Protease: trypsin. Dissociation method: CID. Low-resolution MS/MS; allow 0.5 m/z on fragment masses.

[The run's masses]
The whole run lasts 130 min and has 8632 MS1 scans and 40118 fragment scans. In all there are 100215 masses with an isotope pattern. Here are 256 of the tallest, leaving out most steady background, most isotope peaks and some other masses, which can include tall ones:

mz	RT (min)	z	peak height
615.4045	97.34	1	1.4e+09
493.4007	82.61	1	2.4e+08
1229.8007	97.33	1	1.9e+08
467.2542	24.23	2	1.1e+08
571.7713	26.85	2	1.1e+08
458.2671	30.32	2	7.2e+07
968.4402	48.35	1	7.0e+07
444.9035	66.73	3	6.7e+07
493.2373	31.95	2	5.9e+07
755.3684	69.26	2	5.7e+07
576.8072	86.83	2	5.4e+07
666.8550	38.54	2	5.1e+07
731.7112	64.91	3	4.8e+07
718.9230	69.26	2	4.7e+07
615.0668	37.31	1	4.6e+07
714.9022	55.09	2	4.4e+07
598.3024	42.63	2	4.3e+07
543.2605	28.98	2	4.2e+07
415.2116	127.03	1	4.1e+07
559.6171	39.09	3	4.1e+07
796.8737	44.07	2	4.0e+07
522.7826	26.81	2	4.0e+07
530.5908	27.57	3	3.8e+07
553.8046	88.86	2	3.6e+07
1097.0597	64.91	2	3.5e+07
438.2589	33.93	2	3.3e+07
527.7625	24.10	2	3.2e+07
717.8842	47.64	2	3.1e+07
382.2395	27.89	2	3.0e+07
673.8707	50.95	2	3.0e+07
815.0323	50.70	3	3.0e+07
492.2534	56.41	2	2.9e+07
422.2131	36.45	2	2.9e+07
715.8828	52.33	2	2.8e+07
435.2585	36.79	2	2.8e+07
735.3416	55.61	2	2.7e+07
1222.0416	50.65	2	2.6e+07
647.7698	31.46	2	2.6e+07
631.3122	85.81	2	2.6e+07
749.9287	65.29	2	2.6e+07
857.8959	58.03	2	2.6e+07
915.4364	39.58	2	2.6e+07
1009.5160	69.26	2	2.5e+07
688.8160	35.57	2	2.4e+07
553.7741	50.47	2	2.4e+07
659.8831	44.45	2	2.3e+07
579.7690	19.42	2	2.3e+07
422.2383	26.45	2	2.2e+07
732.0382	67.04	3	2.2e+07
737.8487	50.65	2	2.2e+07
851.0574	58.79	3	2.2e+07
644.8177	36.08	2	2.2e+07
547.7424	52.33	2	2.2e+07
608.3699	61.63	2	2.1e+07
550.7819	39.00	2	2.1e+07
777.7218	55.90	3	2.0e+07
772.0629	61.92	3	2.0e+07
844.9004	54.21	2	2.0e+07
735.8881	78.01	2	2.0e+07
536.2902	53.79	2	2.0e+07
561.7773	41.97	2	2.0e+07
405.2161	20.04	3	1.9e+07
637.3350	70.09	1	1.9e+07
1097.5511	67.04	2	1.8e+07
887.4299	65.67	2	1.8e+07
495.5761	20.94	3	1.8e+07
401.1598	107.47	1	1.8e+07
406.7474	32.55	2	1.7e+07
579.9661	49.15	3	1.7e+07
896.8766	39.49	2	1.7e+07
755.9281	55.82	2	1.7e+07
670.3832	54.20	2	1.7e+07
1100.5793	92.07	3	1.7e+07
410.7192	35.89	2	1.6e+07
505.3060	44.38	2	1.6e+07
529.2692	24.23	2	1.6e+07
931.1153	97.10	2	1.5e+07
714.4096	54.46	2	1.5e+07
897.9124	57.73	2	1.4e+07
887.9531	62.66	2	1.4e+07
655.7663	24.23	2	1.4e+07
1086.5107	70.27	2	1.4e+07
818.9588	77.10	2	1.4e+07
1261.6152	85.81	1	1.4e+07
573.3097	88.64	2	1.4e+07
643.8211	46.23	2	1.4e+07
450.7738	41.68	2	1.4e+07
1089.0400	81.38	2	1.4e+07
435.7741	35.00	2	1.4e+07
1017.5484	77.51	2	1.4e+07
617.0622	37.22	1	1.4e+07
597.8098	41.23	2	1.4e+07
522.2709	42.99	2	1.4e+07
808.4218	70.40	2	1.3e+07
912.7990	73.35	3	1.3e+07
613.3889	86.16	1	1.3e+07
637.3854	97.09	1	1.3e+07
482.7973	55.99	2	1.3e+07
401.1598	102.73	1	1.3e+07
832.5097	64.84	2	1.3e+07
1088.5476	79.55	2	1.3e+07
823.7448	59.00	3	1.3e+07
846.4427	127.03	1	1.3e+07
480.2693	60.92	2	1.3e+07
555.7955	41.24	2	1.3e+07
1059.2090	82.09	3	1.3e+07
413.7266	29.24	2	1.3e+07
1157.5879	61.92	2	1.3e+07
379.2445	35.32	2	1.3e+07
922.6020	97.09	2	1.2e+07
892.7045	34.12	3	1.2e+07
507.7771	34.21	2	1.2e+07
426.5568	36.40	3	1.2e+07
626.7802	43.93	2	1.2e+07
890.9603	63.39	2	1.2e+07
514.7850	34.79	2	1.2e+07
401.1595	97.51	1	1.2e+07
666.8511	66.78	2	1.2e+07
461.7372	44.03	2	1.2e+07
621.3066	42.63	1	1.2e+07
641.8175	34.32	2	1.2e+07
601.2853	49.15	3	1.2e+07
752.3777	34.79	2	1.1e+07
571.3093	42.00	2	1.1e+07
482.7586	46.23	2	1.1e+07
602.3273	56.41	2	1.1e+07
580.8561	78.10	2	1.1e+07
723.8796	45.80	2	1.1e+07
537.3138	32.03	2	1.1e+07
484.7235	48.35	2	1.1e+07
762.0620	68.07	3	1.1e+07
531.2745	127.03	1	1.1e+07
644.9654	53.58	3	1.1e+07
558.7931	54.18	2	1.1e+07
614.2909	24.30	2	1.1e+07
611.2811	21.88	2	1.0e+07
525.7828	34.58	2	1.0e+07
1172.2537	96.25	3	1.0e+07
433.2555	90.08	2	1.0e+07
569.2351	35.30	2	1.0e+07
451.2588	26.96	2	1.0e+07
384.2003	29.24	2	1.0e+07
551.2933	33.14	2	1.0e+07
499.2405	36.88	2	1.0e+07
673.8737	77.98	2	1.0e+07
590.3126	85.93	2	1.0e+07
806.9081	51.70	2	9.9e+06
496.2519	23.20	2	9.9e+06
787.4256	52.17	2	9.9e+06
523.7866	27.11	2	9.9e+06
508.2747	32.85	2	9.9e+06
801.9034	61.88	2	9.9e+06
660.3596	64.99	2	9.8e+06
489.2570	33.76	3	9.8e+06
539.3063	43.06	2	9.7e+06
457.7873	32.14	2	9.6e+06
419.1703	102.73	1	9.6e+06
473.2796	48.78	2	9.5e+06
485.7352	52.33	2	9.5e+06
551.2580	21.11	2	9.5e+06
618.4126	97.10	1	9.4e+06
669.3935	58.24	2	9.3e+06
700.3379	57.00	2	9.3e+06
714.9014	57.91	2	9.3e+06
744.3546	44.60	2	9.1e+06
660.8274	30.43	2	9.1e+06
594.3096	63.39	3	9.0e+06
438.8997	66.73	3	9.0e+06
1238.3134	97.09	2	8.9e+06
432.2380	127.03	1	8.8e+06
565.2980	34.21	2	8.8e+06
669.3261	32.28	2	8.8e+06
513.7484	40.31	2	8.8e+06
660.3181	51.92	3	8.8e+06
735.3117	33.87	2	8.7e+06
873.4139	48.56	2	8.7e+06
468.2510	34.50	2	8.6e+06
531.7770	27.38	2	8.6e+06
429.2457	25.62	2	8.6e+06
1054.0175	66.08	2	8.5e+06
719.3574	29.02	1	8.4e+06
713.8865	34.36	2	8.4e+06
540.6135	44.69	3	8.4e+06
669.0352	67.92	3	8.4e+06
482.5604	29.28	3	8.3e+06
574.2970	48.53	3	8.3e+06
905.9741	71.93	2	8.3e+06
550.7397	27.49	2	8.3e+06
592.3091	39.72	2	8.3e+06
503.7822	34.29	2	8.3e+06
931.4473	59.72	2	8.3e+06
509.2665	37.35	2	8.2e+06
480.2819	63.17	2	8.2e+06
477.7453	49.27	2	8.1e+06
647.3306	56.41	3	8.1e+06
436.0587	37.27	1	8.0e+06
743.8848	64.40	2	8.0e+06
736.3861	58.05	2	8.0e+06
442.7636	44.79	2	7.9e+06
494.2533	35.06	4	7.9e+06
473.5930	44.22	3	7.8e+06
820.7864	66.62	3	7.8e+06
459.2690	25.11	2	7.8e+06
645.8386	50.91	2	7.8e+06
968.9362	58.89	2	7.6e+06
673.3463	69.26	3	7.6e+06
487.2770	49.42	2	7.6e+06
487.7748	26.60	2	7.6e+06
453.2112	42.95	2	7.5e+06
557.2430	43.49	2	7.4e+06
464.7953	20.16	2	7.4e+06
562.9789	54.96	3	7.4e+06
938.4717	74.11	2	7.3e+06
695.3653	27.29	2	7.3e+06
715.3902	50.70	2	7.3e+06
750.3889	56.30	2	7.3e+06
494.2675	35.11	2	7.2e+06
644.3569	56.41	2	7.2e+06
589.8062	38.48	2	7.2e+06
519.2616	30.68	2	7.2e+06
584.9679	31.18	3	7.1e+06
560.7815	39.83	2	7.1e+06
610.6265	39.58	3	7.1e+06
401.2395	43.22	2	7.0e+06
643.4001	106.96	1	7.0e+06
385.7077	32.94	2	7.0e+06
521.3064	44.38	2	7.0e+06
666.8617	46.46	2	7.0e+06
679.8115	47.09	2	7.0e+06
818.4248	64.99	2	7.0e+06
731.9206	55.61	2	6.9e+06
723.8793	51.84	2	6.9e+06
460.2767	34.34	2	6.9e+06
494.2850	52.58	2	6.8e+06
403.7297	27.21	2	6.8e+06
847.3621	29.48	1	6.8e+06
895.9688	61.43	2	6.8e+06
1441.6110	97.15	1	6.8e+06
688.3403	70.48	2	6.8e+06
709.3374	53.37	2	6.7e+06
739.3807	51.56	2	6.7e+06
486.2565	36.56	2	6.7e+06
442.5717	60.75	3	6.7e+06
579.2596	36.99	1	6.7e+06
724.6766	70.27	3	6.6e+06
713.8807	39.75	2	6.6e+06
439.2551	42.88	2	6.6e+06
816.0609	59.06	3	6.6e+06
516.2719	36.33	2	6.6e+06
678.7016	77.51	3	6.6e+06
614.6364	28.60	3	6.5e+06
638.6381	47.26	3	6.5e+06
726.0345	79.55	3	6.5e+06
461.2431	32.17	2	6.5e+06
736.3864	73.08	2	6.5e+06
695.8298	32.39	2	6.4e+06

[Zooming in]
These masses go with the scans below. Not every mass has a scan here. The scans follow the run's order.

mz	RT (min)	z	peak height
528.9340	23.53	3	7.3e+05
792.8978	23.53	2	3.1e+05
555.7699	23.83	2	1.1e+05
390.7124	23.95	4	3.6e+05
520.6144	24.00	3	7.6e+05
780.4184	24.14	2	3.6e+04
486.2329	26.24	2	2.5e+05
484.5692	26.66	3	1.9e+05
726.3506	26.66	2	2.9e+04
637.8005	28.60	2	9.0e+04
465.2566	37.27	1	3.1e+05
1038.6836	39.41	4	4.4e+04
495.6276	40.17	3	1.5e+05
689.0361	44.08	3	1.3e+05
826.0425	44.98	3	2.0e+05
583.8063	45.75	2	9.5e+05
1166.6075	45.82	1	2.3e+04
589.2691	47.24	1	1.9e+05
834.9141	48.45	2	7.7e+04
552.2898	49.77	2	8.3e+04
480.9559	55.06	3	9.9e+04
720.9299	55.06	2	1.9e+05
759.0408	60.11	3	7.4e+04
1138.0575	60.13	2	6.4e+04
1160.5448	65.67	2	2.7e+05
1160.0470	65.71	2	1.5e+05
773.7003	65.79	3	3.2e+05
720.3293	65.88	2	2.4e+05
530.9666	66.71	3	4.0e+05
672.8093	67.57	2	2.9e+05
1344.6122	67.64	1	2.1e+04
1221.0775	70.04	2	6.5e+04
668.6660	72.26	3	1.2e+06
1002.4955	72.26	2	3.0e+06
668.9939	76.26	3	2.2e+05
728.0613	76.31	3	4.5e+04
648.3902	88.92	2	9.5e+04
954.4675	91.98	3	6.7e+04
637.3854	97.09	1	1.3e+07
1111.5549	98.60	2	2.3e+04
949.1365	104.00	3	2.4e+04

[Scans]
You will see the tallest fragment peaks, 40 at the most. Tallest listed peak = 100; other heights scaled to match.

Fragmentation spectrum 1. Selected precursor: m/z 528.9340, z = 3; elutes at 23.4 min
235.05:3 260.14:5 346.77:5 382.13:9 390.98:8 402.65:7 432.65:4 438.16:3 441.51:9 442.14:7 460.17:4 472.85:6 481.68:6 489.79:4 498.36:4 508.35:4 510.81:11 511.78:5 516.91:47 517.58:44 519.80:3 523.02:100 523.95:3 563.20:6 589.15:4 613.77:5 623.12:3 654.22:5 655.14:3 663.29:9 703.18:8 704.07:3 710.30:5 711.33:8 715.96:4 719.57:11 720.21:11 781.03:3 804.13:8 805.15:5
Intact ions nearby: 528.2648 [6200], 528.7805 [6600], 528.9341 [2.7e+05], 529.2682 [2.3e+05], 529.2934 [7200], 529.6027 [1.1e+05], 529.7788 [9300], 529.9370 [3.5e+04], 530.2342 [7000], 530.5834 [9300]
What each peak is: prec-H2O³⁺ = 523.02, b14²⁺ = 720.21, b8-H2O²⁺ = 382.13, b13²⁺ = 663.29, b9²⁺ = 441.51, y6 = 703.18, y7²⁺ = 402.65, b11²⁺ = 563.20, y9²⁺ = 481.68, b12²⁺ = 613.77, y2 = 260.14, b7 = 710.30, y4 = 460.17, y5 = 589.15, y8²⁺ = 438.16, b6 = 623.12, y6 iso1 = 704.07, b2 = 235.05
Top hit: HPAESTSATNETVLK (confident)

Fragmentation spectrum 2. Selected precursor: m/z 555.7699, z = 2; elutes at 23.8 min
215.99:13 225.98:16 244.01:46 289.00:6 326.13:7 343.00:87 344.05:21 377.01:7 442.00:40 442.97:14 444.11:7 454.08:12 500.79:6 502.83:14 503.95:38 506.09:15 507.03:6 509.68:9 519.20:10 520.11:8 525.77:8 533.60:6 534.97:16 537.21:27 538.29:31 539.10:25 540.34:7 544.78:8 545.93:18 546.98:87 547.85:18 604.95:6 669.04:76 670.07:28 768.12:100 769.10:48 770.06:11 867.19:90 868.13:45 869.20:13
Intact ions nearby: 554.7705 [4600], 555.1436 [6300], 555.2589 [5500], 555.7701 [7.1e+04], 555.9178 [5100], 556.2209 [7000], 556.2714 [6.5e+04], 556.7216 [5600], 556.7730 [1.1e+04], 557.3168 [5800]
What each peak is: y6 = 768.12, y7 = 867.19, prec-H2O²⁺ = 546.98, b3 = 343.00, y5 = 669.04, y6 iso1 = 769.10, b2 = 244.01, y7 iso1 = 868.13, b4 = 442.00, y5 iso1 = 670.07, b2-H2O = 225.98, y4 = 506.09, b4 iso1 = 442.97, a2 = 215.99, y3 = 377.01, b5 = 604.95, y4 iso1 = 507.03
Top hit: NEVVYEETK (confident)

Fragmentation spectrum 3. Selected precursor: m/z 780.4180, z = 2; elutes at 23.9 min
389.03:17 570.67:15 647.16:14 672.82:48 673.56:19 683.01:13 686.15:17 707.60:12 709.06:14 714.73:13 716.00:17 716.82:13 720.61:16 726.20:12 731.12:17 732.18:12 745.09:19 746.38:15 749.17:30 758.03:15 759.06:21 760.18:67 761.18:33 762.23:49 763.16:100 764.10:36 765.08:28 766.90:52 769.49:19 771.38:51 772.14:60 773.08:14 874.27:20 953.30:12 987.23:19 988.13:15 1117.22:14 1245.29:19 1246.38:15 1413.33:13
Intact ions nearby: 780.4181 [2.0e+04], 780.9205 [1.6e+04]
What each peak is: y6 = 760.18, prec-H2O²⁺ = 771.38, y11²⁺ = 672.82, y6 iso1 = 761.18, y7 = 874.27, y8 = 987.23, y10 = 1245.29, y3 = 389.03, b6 = 686.15, y10 iso1 = 1246.38, y5 = 647.16
Top hit: SKVEELNLEENKK (confident)

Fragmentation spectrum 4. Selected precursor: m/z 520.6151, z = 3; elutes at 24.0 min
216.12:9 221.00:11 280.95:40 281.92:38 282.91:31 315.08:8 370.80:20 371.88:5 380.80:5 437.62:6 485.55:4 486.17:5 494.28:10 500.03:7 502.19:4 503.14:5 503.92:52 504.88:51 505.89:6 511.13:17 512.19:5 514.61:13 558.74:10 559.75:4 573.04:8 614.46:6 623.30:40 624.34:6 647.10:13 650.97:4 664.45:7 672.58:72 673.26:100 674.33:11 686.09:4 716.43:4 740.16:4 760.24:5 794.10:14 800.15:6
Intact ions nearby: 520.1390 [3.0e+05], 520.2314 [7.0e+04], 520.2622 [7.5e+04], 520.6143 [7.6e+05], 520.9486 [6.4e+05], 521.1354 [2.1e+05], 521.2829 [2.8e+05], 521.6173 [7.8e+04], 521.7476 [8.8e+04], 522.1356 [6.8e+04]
The same neutral mass as scan 3, in a different charge state and at about the same time. The peaks in common include scan 3's b6, y5, y6 and y11²⁺.
What each peak is: y11²⁺ = 673.26, y10²⁺ = 623.30, y5 = 647.10, prec-H2O³⁺ = 514.61, y9²⁺ = 558.74, y8²⁺ = 494.28, b2 = 216.12, b3 = 315.08, b5 = 573.04, y4-H2O = 500.03, b7 = 800.15, y7²⁺ = 437.62, y6²⁺ = 380.80, y6 = 760.24, b6 = 686.09
Top hit: SKVEELNLEENKK (confident)

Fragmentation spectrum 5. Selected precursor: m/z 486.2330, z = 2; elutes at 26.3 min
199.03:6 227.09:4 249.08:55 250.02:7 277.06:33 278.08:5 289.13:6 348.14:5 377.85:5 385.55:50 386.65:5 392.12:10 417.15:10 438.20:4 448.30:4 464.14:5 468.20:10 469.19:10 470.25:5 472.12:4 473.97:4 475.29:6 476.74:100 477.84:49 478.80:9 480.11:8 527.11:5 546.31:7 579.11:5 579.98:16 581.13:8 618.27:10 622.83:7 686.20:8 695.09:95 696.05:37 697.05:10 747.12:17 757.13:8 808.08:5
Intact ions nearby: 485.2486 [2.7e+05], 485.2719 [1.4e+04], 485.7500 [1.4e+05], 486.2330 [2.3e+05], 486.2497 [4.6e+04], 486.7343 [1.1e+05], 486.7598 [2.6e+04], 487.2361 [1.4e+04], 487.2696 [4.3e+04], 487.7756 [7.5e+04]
What each peak is: prec-H2O²⁺ = 476.74, y5 = 695.09, a2 = 249.08, y5 iso1 = 696.05, b2 = 277.06, b3 = 392.12, y3 = 417.15, y2 = 289.13, y5²⁺ = 348.14
Top hit: YLDYQNR (confident)

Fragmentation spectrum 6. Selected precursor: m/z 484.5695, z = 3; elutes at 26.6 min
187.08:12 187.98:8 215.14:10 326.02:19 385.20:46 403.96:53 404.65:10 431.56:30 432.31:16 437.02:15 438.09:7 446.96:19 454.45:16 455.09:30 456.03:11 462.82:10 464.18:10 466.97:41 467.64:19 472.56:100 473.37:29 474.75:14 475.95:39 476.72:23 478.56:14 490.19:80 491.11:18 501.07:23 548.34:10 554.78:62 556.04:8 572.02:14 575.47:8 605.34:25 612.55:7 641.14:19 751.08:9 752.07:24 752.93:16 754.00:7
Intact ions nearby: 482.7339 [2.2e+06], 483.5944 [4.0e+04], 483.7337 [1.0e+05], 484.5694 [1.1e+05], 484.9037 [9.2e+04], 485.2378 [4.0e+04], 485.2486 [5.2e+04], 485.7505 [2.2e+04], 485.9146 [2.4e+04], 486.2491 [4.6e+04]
What each peak is: y8²⁺ = 490.19, y9²⁺ = 554.78, y10³⁺ = 403.96, b9²⁺ = 475.95, y7²⁺ = 455.09, y10²⁺ = 605.34, y3 = 501.07, a2 = 215.14
Top hit: ELTEAHQAAYYR (confident)

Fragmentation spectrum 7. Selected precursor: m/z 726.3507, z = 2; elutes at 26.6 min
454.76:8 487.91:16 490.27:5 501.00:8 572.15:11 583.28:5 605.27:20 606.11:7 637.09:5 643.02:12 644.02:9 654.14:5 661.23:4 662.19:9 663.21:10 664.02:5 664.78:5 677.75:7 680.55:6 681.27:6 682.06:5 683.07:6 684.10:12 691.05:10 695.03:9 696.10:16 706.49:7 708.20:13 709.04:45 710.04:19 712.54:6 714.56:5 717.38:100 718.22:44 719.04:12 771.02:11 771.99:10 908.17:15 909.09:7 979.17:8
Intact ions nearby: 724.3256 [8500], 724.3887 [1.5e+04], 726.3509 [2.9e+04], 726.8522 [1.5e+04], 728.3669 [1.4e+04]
What each peak is: prec-H2O²⁺ = 717.38, y10²⁺ = 605.27, y7 = 908.17, y5 = 643.02, y4 = 572.15, y6 = 771.02, b6-H2O = 663.21, y7²⁺ or b4-H2O = 454.76, y8 = 979.17, y3 = 501.00, y7 iso1 = 909.09, b6 = 681.27, b6-H2O iso1 = 664.02
Top hit: ELTEAHQAAYYR (confident)

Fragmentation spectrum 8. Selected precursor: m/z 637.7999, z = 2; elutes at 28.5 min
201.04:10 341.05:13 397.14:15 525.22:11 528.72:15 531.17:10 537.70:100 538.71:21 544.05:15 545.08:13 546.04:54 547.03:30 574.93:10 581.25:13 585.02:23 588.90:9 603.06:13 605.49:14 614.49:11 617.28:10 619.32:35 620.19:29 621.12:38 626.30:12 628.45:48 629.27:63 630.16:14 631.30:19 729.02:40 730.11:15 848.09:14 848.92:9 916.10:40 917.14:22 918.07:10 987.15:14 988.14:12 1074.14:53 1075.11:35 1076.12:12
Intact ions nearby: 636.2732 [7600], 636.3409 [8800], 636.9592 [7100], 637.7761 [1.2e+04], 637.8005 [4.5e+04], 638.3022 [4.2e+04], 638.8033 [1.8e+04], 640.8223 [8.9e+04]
What each peak is: y10²⁺ = 537.70, y10 = 1074.14, prec-H2O²⁺ = 628.45, y8 = 916.10, y10 iso1 = 1075.11, y8 iso1 = 917.14, y4 = 544.05, y3 = 397.14, y9 = 987.15, b4-H2O = 341.05, b6 = 531.17, b2 = 201.04
Top hit: SISAGDTVM[+15.9949]YSK (confident)

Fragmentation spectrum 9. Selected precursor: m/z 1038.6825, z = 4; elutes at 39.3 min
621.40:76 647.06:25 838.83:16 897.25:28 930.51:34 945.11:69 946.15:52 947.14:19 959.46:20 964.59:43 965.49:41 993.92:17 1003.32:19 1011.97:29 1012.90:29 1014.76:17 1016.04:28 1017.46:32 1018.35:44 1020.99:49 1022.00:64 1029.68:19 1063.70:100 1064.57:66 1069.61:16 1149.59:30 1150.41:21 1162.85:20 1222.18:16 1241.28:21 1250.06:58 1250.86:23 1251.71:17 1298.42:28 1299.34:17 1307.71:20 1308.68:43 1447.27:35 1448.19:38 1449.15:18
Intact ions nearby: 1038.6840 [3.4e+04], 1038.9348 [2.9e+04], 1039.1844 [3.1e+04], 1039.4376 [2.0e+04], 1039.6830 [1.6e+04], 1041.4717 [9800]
What each peak is: y10 = 945.11, y10 iso1 = 946.15, y19²⁺ = 930.51, y32³⁺ = 1149.59, y11 = 1016.04, y7 = 647.06, y13 = 1241.28, y37³⁺ = 1307.71
Top hit: QTSSPGM[+15.9949]PSYLISC[+57.0215]HNC[+57.0215]GHC[+57.0215]SDLSGC[+57.0215]PQAPSNPGGDSSK selected as M+1 (tentative)

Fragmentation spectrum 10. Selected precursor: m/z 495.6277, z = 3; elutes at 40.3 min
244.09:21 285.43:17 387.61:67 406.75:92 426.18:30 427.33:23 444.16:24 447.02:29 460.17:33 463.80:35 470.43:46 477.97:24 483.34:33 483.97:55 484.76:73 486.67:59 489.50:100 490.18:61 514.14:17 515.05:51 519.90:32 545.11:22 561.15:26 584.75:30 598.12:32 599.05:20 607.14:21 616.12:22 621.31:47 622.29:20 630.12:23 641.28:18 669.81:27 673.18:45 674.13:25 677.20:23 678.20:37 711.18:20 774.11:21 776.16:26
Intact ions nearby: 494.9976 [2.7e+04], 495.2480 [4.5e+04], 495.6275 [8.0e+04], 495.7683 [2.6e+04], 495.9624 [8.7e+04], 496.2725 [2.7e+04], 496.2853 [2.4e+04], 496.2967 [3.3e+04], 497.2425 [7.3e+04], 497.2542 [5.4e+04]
What each peak is: b7²⁺ = 406.75, y8²⁺ = 387.61, b12²⁺ = 621.31, b13²⁺ or y13-H2O²⁺ = 669.81, y9²⁺ = 444.16, y5 = 545.11, y6 = 616.12, y2 = 244.09, b10²⁺ = 514.14
Top hit: KQDIIITGASTLPK (confident)

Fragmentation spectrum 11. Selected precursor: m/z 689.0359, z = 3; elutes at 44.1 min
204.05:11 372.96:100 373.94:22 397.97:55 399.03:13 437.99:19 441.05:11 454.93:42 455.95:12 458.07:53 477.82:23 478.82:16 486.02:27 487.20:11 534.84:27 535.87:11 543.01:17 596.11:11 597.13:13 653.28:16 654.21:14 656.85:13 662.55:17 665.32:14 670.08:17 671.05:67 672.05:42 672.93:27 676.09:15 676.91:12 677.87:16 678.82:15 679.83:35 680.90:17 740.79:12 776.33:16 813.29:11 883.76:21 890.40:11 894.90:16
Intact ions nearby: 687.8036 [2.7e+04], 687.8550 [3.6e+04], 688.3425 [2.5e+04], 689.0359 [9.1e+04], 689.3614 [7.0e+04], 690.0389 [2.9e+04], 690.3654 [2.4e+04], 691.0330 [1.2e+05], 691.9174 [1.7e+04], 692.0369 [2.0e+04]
What each peak is: no ion series assigned
Top hit: unassigned

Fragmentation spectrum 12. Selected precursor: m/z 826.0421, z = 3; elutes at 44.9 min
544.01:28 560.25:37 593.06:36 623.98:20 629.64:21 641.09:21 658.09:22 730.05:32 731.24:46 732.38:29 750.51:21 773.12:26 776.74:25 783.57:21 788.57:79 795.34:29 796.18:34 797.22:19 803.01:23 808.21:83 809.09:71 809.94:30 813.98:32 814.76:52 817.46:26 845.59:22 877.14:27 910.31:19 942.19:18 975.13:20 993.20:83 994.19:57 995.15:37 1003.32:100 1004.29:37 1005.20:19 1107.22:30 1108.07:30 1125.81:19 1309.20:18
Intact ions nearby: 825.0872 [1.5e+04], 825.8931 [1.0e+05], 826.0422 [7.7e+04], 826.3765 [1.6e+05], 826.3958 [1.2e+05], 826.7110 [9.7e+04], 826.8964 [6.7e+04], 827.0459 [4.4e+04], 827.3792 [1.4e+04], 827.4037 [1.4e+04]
What each peak is: y17²⁺ = 1003.32, y20³⁺ = 788.57, y12²⁺ = 731.24, y9²⁺ = 560.25, y5 = 593.06, y6 = 730.05, y13²⁺ = 795.34, y7 = 877.14, y14²⁺ = 845.59, b11²⁺ = 629.64, y19³⁺ = 750.51, y16²⁺ = 975.13, y15²⁺ = 910.31, b16²⁺ = 942.19
Top hit: [+42.0106]-ANNEGEETKNEVNQFHSSFPR (confident)

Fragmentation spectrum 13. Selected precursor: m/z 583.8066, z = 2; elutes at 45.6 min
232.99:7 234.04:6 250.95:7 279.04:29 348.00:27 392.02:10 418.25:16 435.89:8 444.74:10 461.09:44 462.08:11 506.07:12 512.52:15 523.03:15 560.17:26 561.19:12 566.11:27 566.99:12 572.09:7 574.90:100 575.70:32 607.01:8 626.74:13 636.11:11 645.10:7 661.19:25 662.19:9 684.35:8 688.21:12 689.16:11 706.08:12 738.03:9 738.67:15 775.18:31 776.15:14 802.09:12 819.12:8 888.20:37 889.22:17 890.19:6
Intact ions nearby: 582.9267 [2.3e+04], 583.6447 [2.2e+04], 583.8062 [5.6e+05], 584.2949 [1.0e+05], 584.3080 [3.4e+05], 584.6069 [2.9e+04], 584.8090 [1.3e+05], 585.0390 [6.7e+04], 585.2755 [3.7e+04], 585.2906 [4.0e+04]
What each peak is: prec-H2O²⁺ = 574.90, y4 = 461.09, y8 = 888.20, y7 = 775.18, b2 = 279.04, y3 = 348.00, y5 = 560.17, y6 = 661.19, y8 iso1 = 889.22, y7 iso1 = 776.15, b4 = 506.07, b6 = 706.08, b6-H2O = 688.21, y5 iso1 = 561.19, y4 iso1 = 462.08, b3 = 392.02, y8²⁺ = 444.74, y6 iso1 = 662.19, b7 = 819.12, b5 = 607.01, a2 = 250.95
Top hit: YDLNTVINSK (confident)

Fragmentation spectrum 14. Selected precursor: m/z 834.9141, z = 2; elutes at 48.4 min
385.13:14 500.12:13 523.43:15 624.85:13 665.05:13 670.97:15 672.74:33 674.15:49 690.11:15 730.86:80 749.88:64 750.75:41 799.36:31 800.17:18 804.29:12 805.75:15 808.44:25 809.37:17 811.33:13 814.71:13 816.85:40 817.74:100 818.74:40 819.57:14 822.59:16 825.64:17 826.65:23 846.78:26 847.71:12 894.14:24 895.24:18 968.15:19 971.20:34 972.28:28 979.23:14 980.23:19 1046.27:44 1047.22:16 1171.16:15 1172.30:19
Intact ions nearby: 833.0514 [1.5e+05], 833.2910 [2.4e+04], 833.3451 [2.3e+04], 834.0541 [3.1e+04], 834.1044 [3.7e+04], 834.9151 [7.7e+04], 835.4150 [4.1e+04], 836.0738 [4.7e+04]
What each peak is: y9 = 971.20, y7 = 799.36, y7 iso1 = 800.17, y3 = 385.13, y4 = 500.12
Top hit: SPNQASLGDEGIDLPR (tentative); else C[+57.0215]KSELLQHGDDLPR selected as M+1 (doubtful)
The fragments do not clearly separate these candidates.

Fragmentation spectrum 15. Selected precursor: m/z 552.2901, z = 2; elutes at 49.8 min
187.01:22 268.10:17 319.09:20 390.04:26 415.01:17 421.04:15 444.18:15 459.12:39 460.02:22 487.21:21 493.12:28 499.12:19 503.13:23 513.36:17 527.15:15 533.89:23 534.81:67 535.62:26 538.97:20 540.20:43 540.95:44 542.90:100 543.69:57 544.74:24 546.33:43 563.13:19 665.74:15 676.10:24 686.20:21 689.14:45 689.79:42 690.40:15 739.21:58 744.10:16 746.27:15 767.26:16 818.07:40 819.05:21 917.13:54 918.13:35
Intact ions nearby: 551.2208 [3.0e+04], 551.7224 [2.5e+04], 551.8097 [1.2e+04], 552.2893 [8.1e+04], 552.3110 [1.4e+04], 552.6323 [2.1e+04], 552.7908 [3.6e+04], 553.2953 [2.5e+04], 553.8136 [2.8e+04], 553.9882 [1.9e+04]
What each peak is: prec-H2O²⁺ = 542.90, y8 = 917.13, y6 = 689.14, y7 = 818.07, y8²⁺ = 459.12, y8 iso1 = 918.13, y4 = 390.04, y5 = 503.13, b2 = 187.01, y7 iso1 = 819.05, y3 = 319.09, b4 = 415.01, b3-H2O = 268.10, b7-H2O = 767.26
Top hit: VSVEWLAGDK (confident)

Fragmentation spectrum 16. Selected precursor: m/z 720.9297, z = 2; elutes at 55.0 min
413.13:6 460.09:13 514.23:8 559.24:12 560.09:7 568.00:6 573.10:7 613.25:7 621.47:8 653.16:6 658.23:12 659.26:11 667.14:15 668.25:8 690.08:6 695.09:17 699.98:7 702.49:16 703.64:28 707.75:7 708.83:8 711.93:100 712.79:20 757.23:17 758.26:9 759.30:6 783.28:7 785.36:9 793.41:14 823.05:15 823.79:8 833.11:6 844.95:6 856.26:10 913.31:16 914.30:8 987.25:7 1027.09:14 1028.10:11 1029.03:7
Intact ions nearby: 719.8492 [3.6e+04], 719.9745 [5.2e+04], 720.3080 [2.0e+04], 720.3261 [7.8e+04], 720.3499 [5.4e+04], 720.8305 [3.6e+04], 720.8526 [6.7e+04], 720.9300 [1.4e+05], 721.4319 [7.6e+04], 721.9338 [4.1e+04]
What each peak is: prec-H2O²⁺ = 711.93, y7 = 757.23, y9 = 913.31, b7-NH3 = 667.14, y4 = 460.09, y6 = 658.23, y5 = 559.24, y8 = 856.26, y7 iso1 = 758.26, b7-NH3 iso1 = 668.25, y9 iso1 = 914.30, b8 = 783.28, b6-NH3 = 568.00
Top hit: QLASQGVVVVLTAR (fairly confident)

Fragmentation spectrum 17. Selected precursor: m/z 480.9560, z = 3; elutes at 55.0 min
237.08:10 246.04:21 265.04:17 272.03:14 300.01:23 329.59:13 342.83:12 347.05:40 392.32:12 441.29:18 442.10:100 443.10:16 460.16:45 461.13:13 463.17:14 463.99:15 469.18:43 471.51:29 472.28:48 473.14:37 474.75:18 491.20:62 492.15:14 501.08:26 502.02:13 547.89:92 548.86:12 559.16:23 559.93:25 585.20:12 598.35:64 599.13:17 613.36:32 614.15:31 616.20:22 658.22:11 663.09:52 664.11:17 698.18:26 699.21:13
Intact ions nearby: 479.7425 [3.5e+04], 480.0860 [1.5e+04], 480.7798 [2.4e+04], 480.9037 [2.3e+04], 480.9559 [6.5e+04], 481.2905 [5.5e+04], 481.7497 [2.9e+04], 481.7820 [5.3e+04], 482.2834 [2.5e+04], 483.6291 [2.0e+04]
The same neutral mass as scan 16, in a different charge state and at about the same time. The peaks in common include that scan's y4, y5 and y6.
What each peak is: b9²⁺ = 442.10, b11²⁺ = 547.89, b12²⁺ = 598.35, b10²⁺ = 491.20, y4 = 460.16, y3 = 347.05, y5 = 559.16, y2 = 246.04, y4 iso1 = 461.13, b7²⁺ = 342.83, b8²⁺ = 392.32, b6 = 585.20, y6 = 658.22
Top hit: QLASQGVVVVLTAR (fairly confident)

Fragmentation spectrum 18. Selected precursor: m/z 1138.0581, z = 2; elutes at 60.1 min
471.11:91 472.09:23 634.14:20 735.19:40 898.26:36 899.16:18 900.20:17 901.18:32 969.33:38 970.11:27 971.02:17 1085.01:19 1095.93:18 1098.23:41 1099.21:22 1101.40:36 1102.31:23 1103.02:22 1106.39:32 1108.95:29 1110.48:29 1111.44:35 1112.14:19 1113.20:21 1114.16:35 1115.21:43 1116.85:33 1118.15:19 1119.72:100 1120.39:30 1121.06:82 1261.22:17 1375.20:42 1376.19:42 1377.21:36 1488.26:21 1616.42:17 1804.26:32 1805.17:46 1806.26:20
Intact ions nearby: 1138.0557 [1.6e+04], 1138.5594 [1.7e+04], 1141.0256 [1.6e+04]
What each peak is: y4 = 471.11, y11 = 1375.20, y11 iso1 = 1376.19, y9 = 1098.23, y6 = 735.19, y8 = 969.33, y7 = 898.26, y15²⁺ = 901.18, y4 iso1 = 472.09, y9 iso1 = 1099.21, y12 = 1488.26, y5 = 634.14, y7 iso1 = 899.16, y13 = 1616.42, y10 = 1261.22
Top hit: LSC[+57.0215]LGQQINYEAYTYPVQK (confident)

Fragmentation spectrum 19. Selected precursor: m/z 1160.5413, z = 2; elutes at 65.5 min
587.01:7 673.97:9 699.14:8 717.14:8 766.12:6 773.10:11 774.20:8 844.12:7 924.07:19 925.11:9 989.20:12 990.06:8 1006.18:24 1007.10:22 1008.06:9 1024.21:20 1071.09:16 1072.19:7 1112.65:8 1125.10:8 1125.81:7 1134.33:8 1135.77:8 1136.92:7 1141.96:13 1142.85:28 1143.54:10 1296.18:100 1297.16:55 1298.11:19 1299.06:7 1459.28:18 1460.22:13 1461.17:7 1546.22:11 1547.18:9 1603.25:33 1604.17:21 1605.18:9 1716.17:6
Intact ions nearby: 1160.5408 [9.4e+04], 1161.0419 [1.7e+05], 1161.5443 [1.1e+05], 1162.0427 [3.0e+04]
What each peak is: no ion series assigned
Top hit: no confident match

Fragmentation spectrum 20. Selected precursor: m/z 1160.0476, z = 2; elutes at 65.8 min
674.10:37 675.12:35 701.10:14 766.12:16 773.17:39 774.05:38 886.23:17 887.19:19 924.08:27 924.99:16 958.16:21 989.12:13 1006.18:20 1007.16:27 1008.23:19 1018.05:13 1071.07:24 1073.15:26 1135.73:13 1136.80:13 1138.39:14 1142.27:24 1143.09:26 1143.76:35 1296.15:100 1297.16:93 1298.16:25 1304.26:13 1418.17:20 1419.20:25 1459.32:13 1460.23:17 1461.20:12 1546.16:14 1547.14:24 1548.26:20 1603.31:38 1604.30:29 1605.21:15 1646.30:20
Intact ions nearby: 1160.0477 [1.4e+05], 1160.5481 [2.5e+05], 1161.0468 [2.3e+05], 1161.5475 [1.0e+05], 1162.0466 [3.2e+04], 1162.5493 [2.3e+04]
What each peak is: y7 = 773.17, y6 = 674.10, b10 = 1073.15, b11-H2O or y11-NH3 = 1142.27, y8 = 886.23, y15²⁺ = 766.12, b6 = 701.10
Top hit: GDITQWSIDGSSDAIVNAANER (fairly confident)

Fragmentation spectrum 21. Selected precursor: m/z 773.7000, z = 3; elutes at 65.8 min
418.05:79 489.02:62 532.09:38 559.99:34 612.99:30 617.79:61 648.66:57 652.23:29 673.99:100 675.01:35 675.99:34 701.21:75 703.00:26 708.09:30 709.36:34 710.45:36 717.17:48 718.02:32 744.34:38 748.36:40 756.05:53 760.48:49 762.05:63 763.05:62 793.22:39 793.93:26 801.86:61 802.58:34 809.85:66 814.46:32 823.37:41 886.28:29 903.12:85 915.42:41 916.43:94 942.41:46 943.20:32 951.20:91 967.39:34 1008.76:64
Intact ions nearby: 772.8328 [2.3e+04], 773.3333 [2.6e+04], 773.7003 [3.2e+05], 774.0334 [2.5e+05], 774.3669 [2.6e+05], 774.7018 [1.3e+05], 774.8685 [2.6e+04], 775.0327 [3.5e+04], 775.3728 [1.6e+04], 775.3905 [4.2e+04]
The same neutral mass as scan 20, in a different charge state and at about the same time. Recurring here: that scan's b6, y6 and y8.
What each peak is: y6 = 673.99, b19²⁺ = 951.20, y17²⁺ = 903.12, y3 = 418.05, b6 = 701.21, y16²⁺ = 809.85, y4 = 489.02, b14²⁺ = 717.17, b16²⁺ = 823.37, y6 iso1 = 675.01, y5 = 559.99, y8 = 886.28, y13²⁺ = 652.23
Top hit: GDITQWSIDGSSDAIVNAANER (fairly confident)

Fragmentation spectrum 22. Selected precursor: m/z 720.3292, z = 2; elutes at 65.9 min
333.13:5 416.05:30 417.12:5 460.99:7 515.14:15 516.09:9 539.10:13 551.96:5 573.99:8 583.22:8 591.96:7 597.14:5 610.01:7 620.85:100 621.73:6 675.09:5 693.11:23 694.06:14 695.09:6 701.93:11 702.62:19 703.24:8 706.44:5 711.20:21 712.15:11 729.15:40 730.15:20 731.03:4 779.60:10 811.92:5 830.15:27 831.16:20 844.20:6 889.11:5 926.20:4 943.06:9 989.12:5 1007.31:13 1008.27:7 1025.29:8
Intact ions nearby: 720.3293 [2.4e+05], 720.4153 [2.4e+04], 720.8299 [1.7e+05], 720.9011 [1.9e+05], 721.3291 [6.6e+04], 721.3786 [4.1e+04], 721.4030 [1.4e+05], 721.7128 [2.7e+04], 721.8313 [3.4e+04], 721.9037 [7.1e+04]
What each peak is: y6 = 729.15, y7²⁺ = 416.05, y7 = 830.15, b6-H2O = 693.11, y6 iso1 = 730.15, b6-H2O iso1 = 694.06, b5-H2O = 591.96, b5 = 610.01, b4-H2O = 460.99, y2 = 333.13
Top hit: EFDSMTPLDAWK (fairly confident)

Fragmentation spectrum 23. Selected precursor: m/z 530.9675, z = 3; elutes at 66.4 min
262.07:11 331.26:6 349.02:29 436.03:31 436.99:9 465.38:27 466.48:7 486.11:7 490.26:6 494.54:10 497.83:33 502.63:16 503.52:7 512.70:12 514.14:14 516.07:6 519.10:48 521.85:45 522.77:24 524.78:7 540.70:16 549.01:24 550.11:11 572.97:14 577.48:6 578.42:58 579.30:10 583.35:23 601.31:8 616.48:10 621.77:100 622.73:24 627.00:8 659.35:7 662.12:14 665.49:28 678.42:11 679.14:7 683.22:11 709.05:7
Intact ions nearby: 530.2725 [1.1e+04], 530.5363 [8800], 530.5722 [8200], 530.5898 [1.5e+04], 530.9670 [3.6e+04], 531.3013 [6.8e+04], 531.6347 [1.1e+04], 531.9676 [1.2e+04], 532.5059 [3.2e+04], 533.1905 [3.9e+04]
What each peak is: b12²⁺ = 621.77, b11²⁺ = 578.42, b10²⁺ = 521.85, y4 = 436.03, y3 = 349.02, b13²⁺ or y13-H2O²⁺ = 665.49, b9²⁺ = 465.38, y5 = 549.01, y6 = 662.12, b10-H2O²⁺ = 512.70, y5 iso1 = 550.11, y2 = 262.07, y4 iso1 = 436.99, b14²⁺ = 709.05
Top hit: DKSGPFLAIIISSSR (confident)

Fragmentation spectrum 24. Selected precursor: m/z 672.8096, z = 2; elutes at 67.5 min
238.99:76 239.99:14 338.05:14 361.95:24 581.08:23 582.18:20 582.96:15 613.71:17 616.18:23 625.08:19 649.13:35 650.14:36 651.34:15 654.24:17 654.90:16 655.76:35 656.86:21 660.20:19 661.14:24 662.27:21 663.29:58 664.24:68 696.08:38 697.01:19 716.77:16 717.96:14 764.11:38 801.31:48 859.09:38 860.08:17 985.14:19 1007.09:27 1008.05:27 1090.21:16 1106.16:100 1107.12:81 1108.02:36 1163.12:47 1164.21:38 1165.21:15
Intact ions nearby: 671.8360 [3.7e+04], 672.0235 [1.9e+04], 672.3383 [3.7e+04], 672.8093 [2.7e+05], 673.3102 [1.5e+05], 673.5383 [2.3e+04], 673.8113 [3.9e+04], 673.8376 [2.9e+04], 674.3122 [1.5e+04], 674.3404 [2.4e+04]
What each peak is: b9 = 1106.16, b9 iso1 = 1107.12, y2 = 238.99, b10 = 1163.12, b10 iso1 = 1164.21, b6 = 764.11, y7 = 859.09, y6 = 696.08, b5 = 649.13, b8 = 1007.09, y5 = 581.08, y6 iso1 = 697.01, y3 = 338.05
Top hit: LVSWYDNEVGY (confident)

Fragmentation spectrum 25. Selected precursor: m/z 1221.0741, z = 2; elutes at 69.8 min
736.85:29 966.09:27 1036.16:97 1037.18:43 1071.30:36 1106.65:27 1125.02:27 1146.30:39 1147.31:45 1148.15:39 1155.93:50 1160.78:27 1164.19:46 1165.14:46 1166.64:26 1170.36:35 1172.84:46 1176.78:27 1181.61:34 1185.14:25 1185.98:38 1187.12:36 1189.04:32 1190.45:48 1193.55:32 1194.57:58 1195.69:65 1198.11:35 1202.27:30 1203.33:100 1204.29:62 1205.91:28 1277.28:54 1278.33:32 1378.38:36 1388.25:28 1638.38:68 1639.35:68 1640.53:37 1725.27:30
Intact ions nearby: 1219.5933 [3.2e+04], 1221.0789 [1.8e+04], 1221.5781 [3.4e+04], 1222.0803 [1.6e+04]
What each peak is: y9 = 1036.16, y14 iso1 = 1639.35, y14 = 1638.38, y11 or b11 = 1277.28, y10 or b10 = 1164.19, y9 iso1 = 1037.18, y19²⁺ = 1071.30, y12 = 1378.38, b12-NH3 = 1388.25, b19²⁺ = 1106.65
Top hit: WLATDESPYTLQAEVNHC[+57.0215]PPI (tentative)

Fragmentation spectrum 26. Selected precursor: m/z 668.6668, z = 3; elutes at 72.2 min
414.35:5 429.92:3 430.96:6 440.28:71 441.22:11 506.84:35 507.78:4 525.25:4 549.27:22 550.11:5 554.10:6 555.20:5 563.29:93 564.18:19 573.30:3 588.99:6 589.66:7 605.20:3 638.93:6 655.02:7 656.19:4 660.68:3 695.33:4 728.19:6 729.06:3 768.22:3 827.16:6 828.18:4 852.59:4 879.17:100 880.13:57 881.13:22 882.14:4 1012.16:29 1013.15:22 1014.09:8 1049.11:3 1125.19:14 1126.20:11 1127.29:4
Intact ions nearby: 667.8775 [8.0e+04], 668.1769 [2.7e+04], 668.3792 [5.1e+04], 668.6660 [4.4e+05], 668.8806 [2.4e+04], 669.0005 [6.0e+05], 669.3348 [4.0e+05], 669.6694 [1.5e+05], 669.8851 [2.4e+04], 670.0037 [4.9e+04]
What each peak is: y7 = 879.17, b10²⁺ = 563.29, y7²⁺ = 440.28, y7 iso1 = 880.13, b9²⁺ = 506.84, b9 = 1012.16, b9 iso1 = 1013.15, b10 = 1125.19, b10 iso1 = 1126.20, y11²⁺ = 638.93, b6 = 728.19, y10²⁺ = 588.99, b7 = 827.16, y9²⁺ = 525.25, y12²⁺ = 695.33, b7 iso1 = 828.18, b6 iso1 = 729.06
Top hit: NGEWQIVQGLPIDEYSR (confident)

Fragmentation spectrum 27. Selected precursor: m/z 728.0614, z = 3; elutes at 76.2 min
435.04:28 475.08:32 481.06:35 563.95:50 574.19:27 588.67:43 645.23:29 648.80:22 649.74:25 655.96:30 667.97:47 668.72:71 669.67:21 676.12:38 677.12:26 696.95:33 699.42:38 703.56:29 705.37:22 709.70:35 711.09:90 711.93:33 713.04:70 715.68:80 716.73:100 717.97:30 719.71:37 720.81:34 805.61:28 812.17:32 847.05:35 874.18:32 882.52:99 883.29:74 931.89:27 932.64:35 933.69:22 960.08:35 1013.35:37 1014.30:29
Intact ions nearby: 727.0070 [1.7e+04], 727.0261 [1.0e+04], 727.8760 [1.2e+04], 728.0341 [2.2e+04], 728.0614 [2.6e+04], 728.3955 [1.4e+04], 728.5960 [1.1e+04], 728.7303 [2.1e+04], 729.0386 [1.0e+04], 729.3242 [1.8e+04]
What each peak is: y14²⁺ = 668.72, b13²⁺ = 713.04, y11 = 1013.35, b7 = 847.05, y5 = 475.08, y11 iso1 = 1014.30, y7 = 645.23, y6 = 574.19
Top hit: QFC[+57.0215]AIINPPQAAILAVGAAEK (tentative)

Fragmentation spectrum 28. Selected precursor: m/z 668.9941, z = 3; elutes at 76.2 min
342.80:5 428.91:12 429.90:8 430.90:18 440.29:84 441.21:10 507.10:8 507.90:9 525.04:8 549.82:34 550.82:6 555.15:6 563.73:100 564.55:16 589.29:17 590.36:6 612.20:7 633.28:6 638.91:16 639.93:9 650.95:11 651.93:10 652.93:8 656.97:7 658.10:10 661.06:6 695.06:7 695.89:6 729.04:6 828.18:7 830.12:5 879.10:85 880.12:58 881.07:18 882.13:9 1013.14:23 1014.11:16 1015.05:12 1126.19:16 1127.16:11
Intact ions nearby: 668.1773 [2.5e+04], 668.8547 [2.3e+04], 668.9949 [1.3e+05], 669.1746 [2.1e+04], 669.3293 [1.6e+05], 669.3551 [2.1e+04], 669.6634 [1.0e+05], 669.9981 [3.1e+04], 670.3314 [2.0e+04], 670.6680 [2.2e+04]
Compared with scan 26, the neutral mass is about 0.98 Da heavier. Shared peaks include scan 26's b9²⁺, b10²⁺, y7, y7²⁺, y9²⁺, y10²⁺, y11²⁺ and y12²⁺.
What each peak is: b10²⁺ = 563.73, y7 = 879.10, y7²⁺ = 440.29, y7 iso1 = 880.12, b9 = 1013.14, y10²⁺ = 589.29, b9 iso1 = 1014.11, y11²⁺ = 638.91, b10 = 1126.19, b10 iso1 = 1127.16, y5-H2O = 650.95, b9²⁺ = 507.10, y9²⁺ = 525.04, y12²⁺ = 695.06, b11²⁺ = 612.20, b7 = 828.18, b6 = 729.04
Top hit: N[+0.9840]GEWQIVQGLPIDEYSR (leaning); else NGEWQ[+0.9840]IVQGLPIDEYSR (doubtful)
Localization is not certain.

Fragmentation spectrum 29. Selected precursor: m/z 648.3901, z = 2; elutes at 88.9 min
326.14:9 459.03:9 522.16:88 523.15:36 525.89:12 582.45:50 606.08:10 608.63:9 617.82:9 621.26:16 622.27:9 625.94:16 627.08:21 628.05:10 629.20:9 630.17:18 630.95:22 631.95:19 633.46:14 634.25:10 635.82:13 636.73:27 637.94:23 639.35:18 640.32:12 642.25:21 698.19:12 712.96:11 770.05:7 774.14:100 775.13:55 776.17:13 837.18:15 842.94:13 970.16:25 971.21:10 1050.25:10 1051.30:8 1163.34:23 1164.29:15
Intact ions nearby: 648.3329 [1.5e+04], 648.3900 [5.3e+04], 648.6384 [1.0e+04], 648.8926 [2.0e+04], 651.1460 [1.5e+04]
What each peak is: y7 = 774.14, b5 = 522.16, y7 iso1 = 775.13, b5 iso1 = 523.15, y9 = 970.16, b11 = 1163.34, prec-H2O²⁺ = 639.35, b11 iso1 = 1164.29, b8 = 837.18, y9 iso1 = 971.21, b10 = 1050.25, y5 = 606.08, b3 = 326.14, y4 = 459.03, b10 iso1 = 1051.30
Top hit: IVLPVPAFNVIN (tentative); else LVLPVPAFNVIN (tentative)
The I/L forms fit the peaks equally well.

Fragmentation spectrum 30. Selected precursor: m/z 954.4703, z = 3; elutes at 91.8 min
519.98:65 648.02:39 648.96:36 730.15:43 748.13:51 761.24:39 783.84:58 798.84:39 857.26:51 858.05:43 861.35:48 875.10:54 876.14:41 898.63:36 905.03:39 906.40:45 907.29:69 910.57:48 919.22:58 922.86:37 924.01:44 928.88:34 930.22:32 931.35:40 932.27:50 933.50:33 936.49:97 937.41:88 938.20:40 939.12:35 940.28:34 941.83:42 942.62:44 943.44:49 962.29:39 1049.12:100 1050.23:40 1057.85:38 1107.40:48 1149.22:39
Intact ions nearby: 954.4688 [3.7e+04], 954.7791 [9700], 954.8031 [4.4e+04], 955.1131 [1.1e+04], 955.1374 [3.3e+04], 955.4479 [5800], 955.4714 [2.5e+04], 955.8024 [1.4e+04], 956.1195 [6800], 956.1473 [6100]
What each peak is: y10 = 1049.12, y18²⁺ = 936.49, y5 = 519.98, b15²⁺ = 783.84, y8 = 875.10, y16²⁺ or b16²⁺ = 857.26, b7 or b14²⁺ = 748.13, b8 = 861.35, b21²⁺ or y21²⁺ = 1107.40, y10 iso1 = 1050.23, y7 = 761.24, y6 = 648.02, y9 = 962.29, y20²⁺ = 1057.85
Top hit: ASEM[+15.9949]LTVIEGTLYAAFVSSNLQDGSNK (fairly confident)

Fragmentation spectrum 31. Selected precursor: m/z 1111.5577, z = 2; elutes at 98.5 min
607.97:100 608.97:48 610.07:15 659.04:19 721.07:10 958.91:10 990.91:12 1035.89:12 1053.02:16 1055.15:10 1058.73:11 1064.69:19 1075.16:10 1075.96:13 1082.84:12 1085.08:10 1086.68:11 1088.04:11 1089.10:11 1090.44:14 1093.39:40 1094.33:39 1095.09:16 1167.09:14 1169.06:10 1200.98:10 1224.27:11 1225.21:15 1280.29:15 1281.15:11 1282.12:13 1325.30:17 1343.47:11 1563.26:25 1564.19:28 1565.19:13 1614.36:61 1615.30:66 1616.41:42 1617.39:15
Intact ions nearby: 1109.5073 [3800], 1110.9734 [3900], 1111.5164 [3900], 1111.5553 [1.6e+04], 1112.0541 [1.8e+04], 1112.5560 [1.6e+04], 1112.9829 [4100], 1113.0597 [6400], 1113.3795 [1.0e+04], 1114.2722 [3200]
What each peak is: y6 = 607.97, b16 iso1 = 1615.30, b16 = 1614.36, y6 iso1 = 608.97, y16 iso1 = 1564.19, y16 = 1563.26, b6 = 659.04, y10 = 1053.02, y13 = 1280.29, y12 = 1167.09, y13 iso1 = 1281.15, b10 = 1055.15, y7 = 721.07
Top hit: VLDALFPSVLGGTC[+57.0215]AIPGAFGC[+57.0215] (leaning)

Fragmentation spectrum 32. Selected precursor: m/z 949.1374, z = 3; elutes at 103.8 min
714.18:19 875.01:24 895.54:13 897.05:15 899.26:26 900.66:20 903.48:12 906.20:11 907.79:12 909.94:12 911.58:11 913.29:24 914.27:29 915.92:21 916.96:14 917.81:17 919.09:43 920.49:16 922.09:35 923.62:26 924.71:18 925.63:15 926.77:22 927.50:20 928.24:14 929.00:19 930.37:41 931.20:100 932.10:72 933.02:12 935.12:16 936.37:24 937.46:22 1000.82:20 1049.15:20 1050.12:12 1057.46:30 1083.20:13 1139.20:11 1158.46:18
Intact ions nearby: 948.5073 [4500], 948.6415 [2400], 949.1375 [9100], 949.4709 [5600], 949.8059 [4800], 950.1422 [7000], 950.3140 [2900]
What each peak is: y20²⁺ = 1057.46, y18²⁺ = 936.37
Top hit: ASEMLTVIEGTLYAAFVSSNLQDGSNK (tentative)

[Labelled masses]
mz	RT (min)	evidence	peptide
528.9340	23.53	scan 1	HPAESTSATNETVLK
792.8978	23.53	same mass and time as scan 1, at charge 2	HPAESTSATNETVLK
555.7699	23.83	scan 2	NEVVYEETK
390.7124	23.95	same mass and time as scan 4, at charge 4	SKVEELNLEENKK
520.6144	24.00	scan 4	SKVEELNLEENKK
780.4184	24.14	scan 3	SKVEELNLEENKK
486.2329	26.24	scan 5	YLDYQNR
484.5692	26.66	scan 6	ELTEAHQAAYYR
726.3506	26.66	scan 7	ELTEAHQAAYYR
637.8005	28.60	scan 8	SISAGDTVM[+15.9949]YSK
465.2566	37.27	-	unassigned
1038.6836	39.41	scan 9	QTSSPGM[+15.9949]PSYLISC[+57.0215]HNC[+57.0215]GHC[+57.0215]SDLSGC[+57.0215]PQAPSNPGGDSSK selected as M+1 (uncertain)
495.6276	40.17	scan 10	KQDIIITGASTLPK
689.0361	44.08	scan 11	unassigned
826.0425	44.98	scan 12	[+42.0106]-ANNEGEETKNEVNQFHSSFPR
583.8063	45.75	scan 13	YDLNTVINSK
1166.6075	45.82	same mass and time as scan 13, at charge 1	YDLNTVINSK
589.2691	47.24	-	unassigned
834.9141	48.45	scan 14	SPNQASLGDEGIDLPR (uncertain)
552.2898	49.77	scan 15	VSVEWLAGDK
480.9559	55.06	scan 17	QLASQGVVVVLTAR
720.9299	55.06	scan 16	QLASQGVVVVLTAR
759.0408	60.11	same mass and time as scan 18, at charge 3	LSC[+57.0215]LGQQINYEAYTYPVQK
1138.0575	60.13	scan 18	LSC[+57.0215]LGQQINYEAYTYPVQK
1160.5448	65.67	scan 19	unassigned
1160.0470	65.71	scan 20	GDITQWSIDGSSDAIVNAANER
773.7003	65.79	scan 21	GDITQWSIDGSSDAIVNAANER
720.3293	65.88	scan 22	EFDSMTPLDAWK
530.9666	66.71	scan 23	DKSGPFLAIIISSSR
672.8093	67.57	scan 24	LVSWYDNEVGY
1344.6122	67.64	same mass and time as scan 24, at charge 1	LVSWYDNEVGY
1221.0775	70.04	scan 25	WLATDESPYTLQAEVNHC[+57.0215]PPI (only a guess)
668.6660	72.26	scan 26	NGEWQIVQGLPIDEYSR
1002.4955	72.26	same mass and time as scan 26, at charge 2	NGEWQIVQGLPIDEYSR
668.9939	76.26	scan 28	N[+0.9840]GEWQIVQGLPIDEYSR (site uncertain)
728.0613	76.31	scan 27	QFC[+57.0215]AIINPPQAAILAVGAAEK (uncertain)
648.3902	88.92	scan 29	IVLPVPAFNVIN (I or L uncertain)
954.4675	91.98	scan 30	ASEM[+15.9949]LTVIEGTLYAAFVSSNLQDGSNK
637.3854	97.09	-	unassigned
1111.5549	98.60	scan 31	VLDALFPSVLGGTC[+57.0215]AIPGAFGC[+57.0215] (uncertain)
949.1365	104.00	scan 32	ASEMLTVIEGTLYAAFVSSNLQDGSNK (uncertain)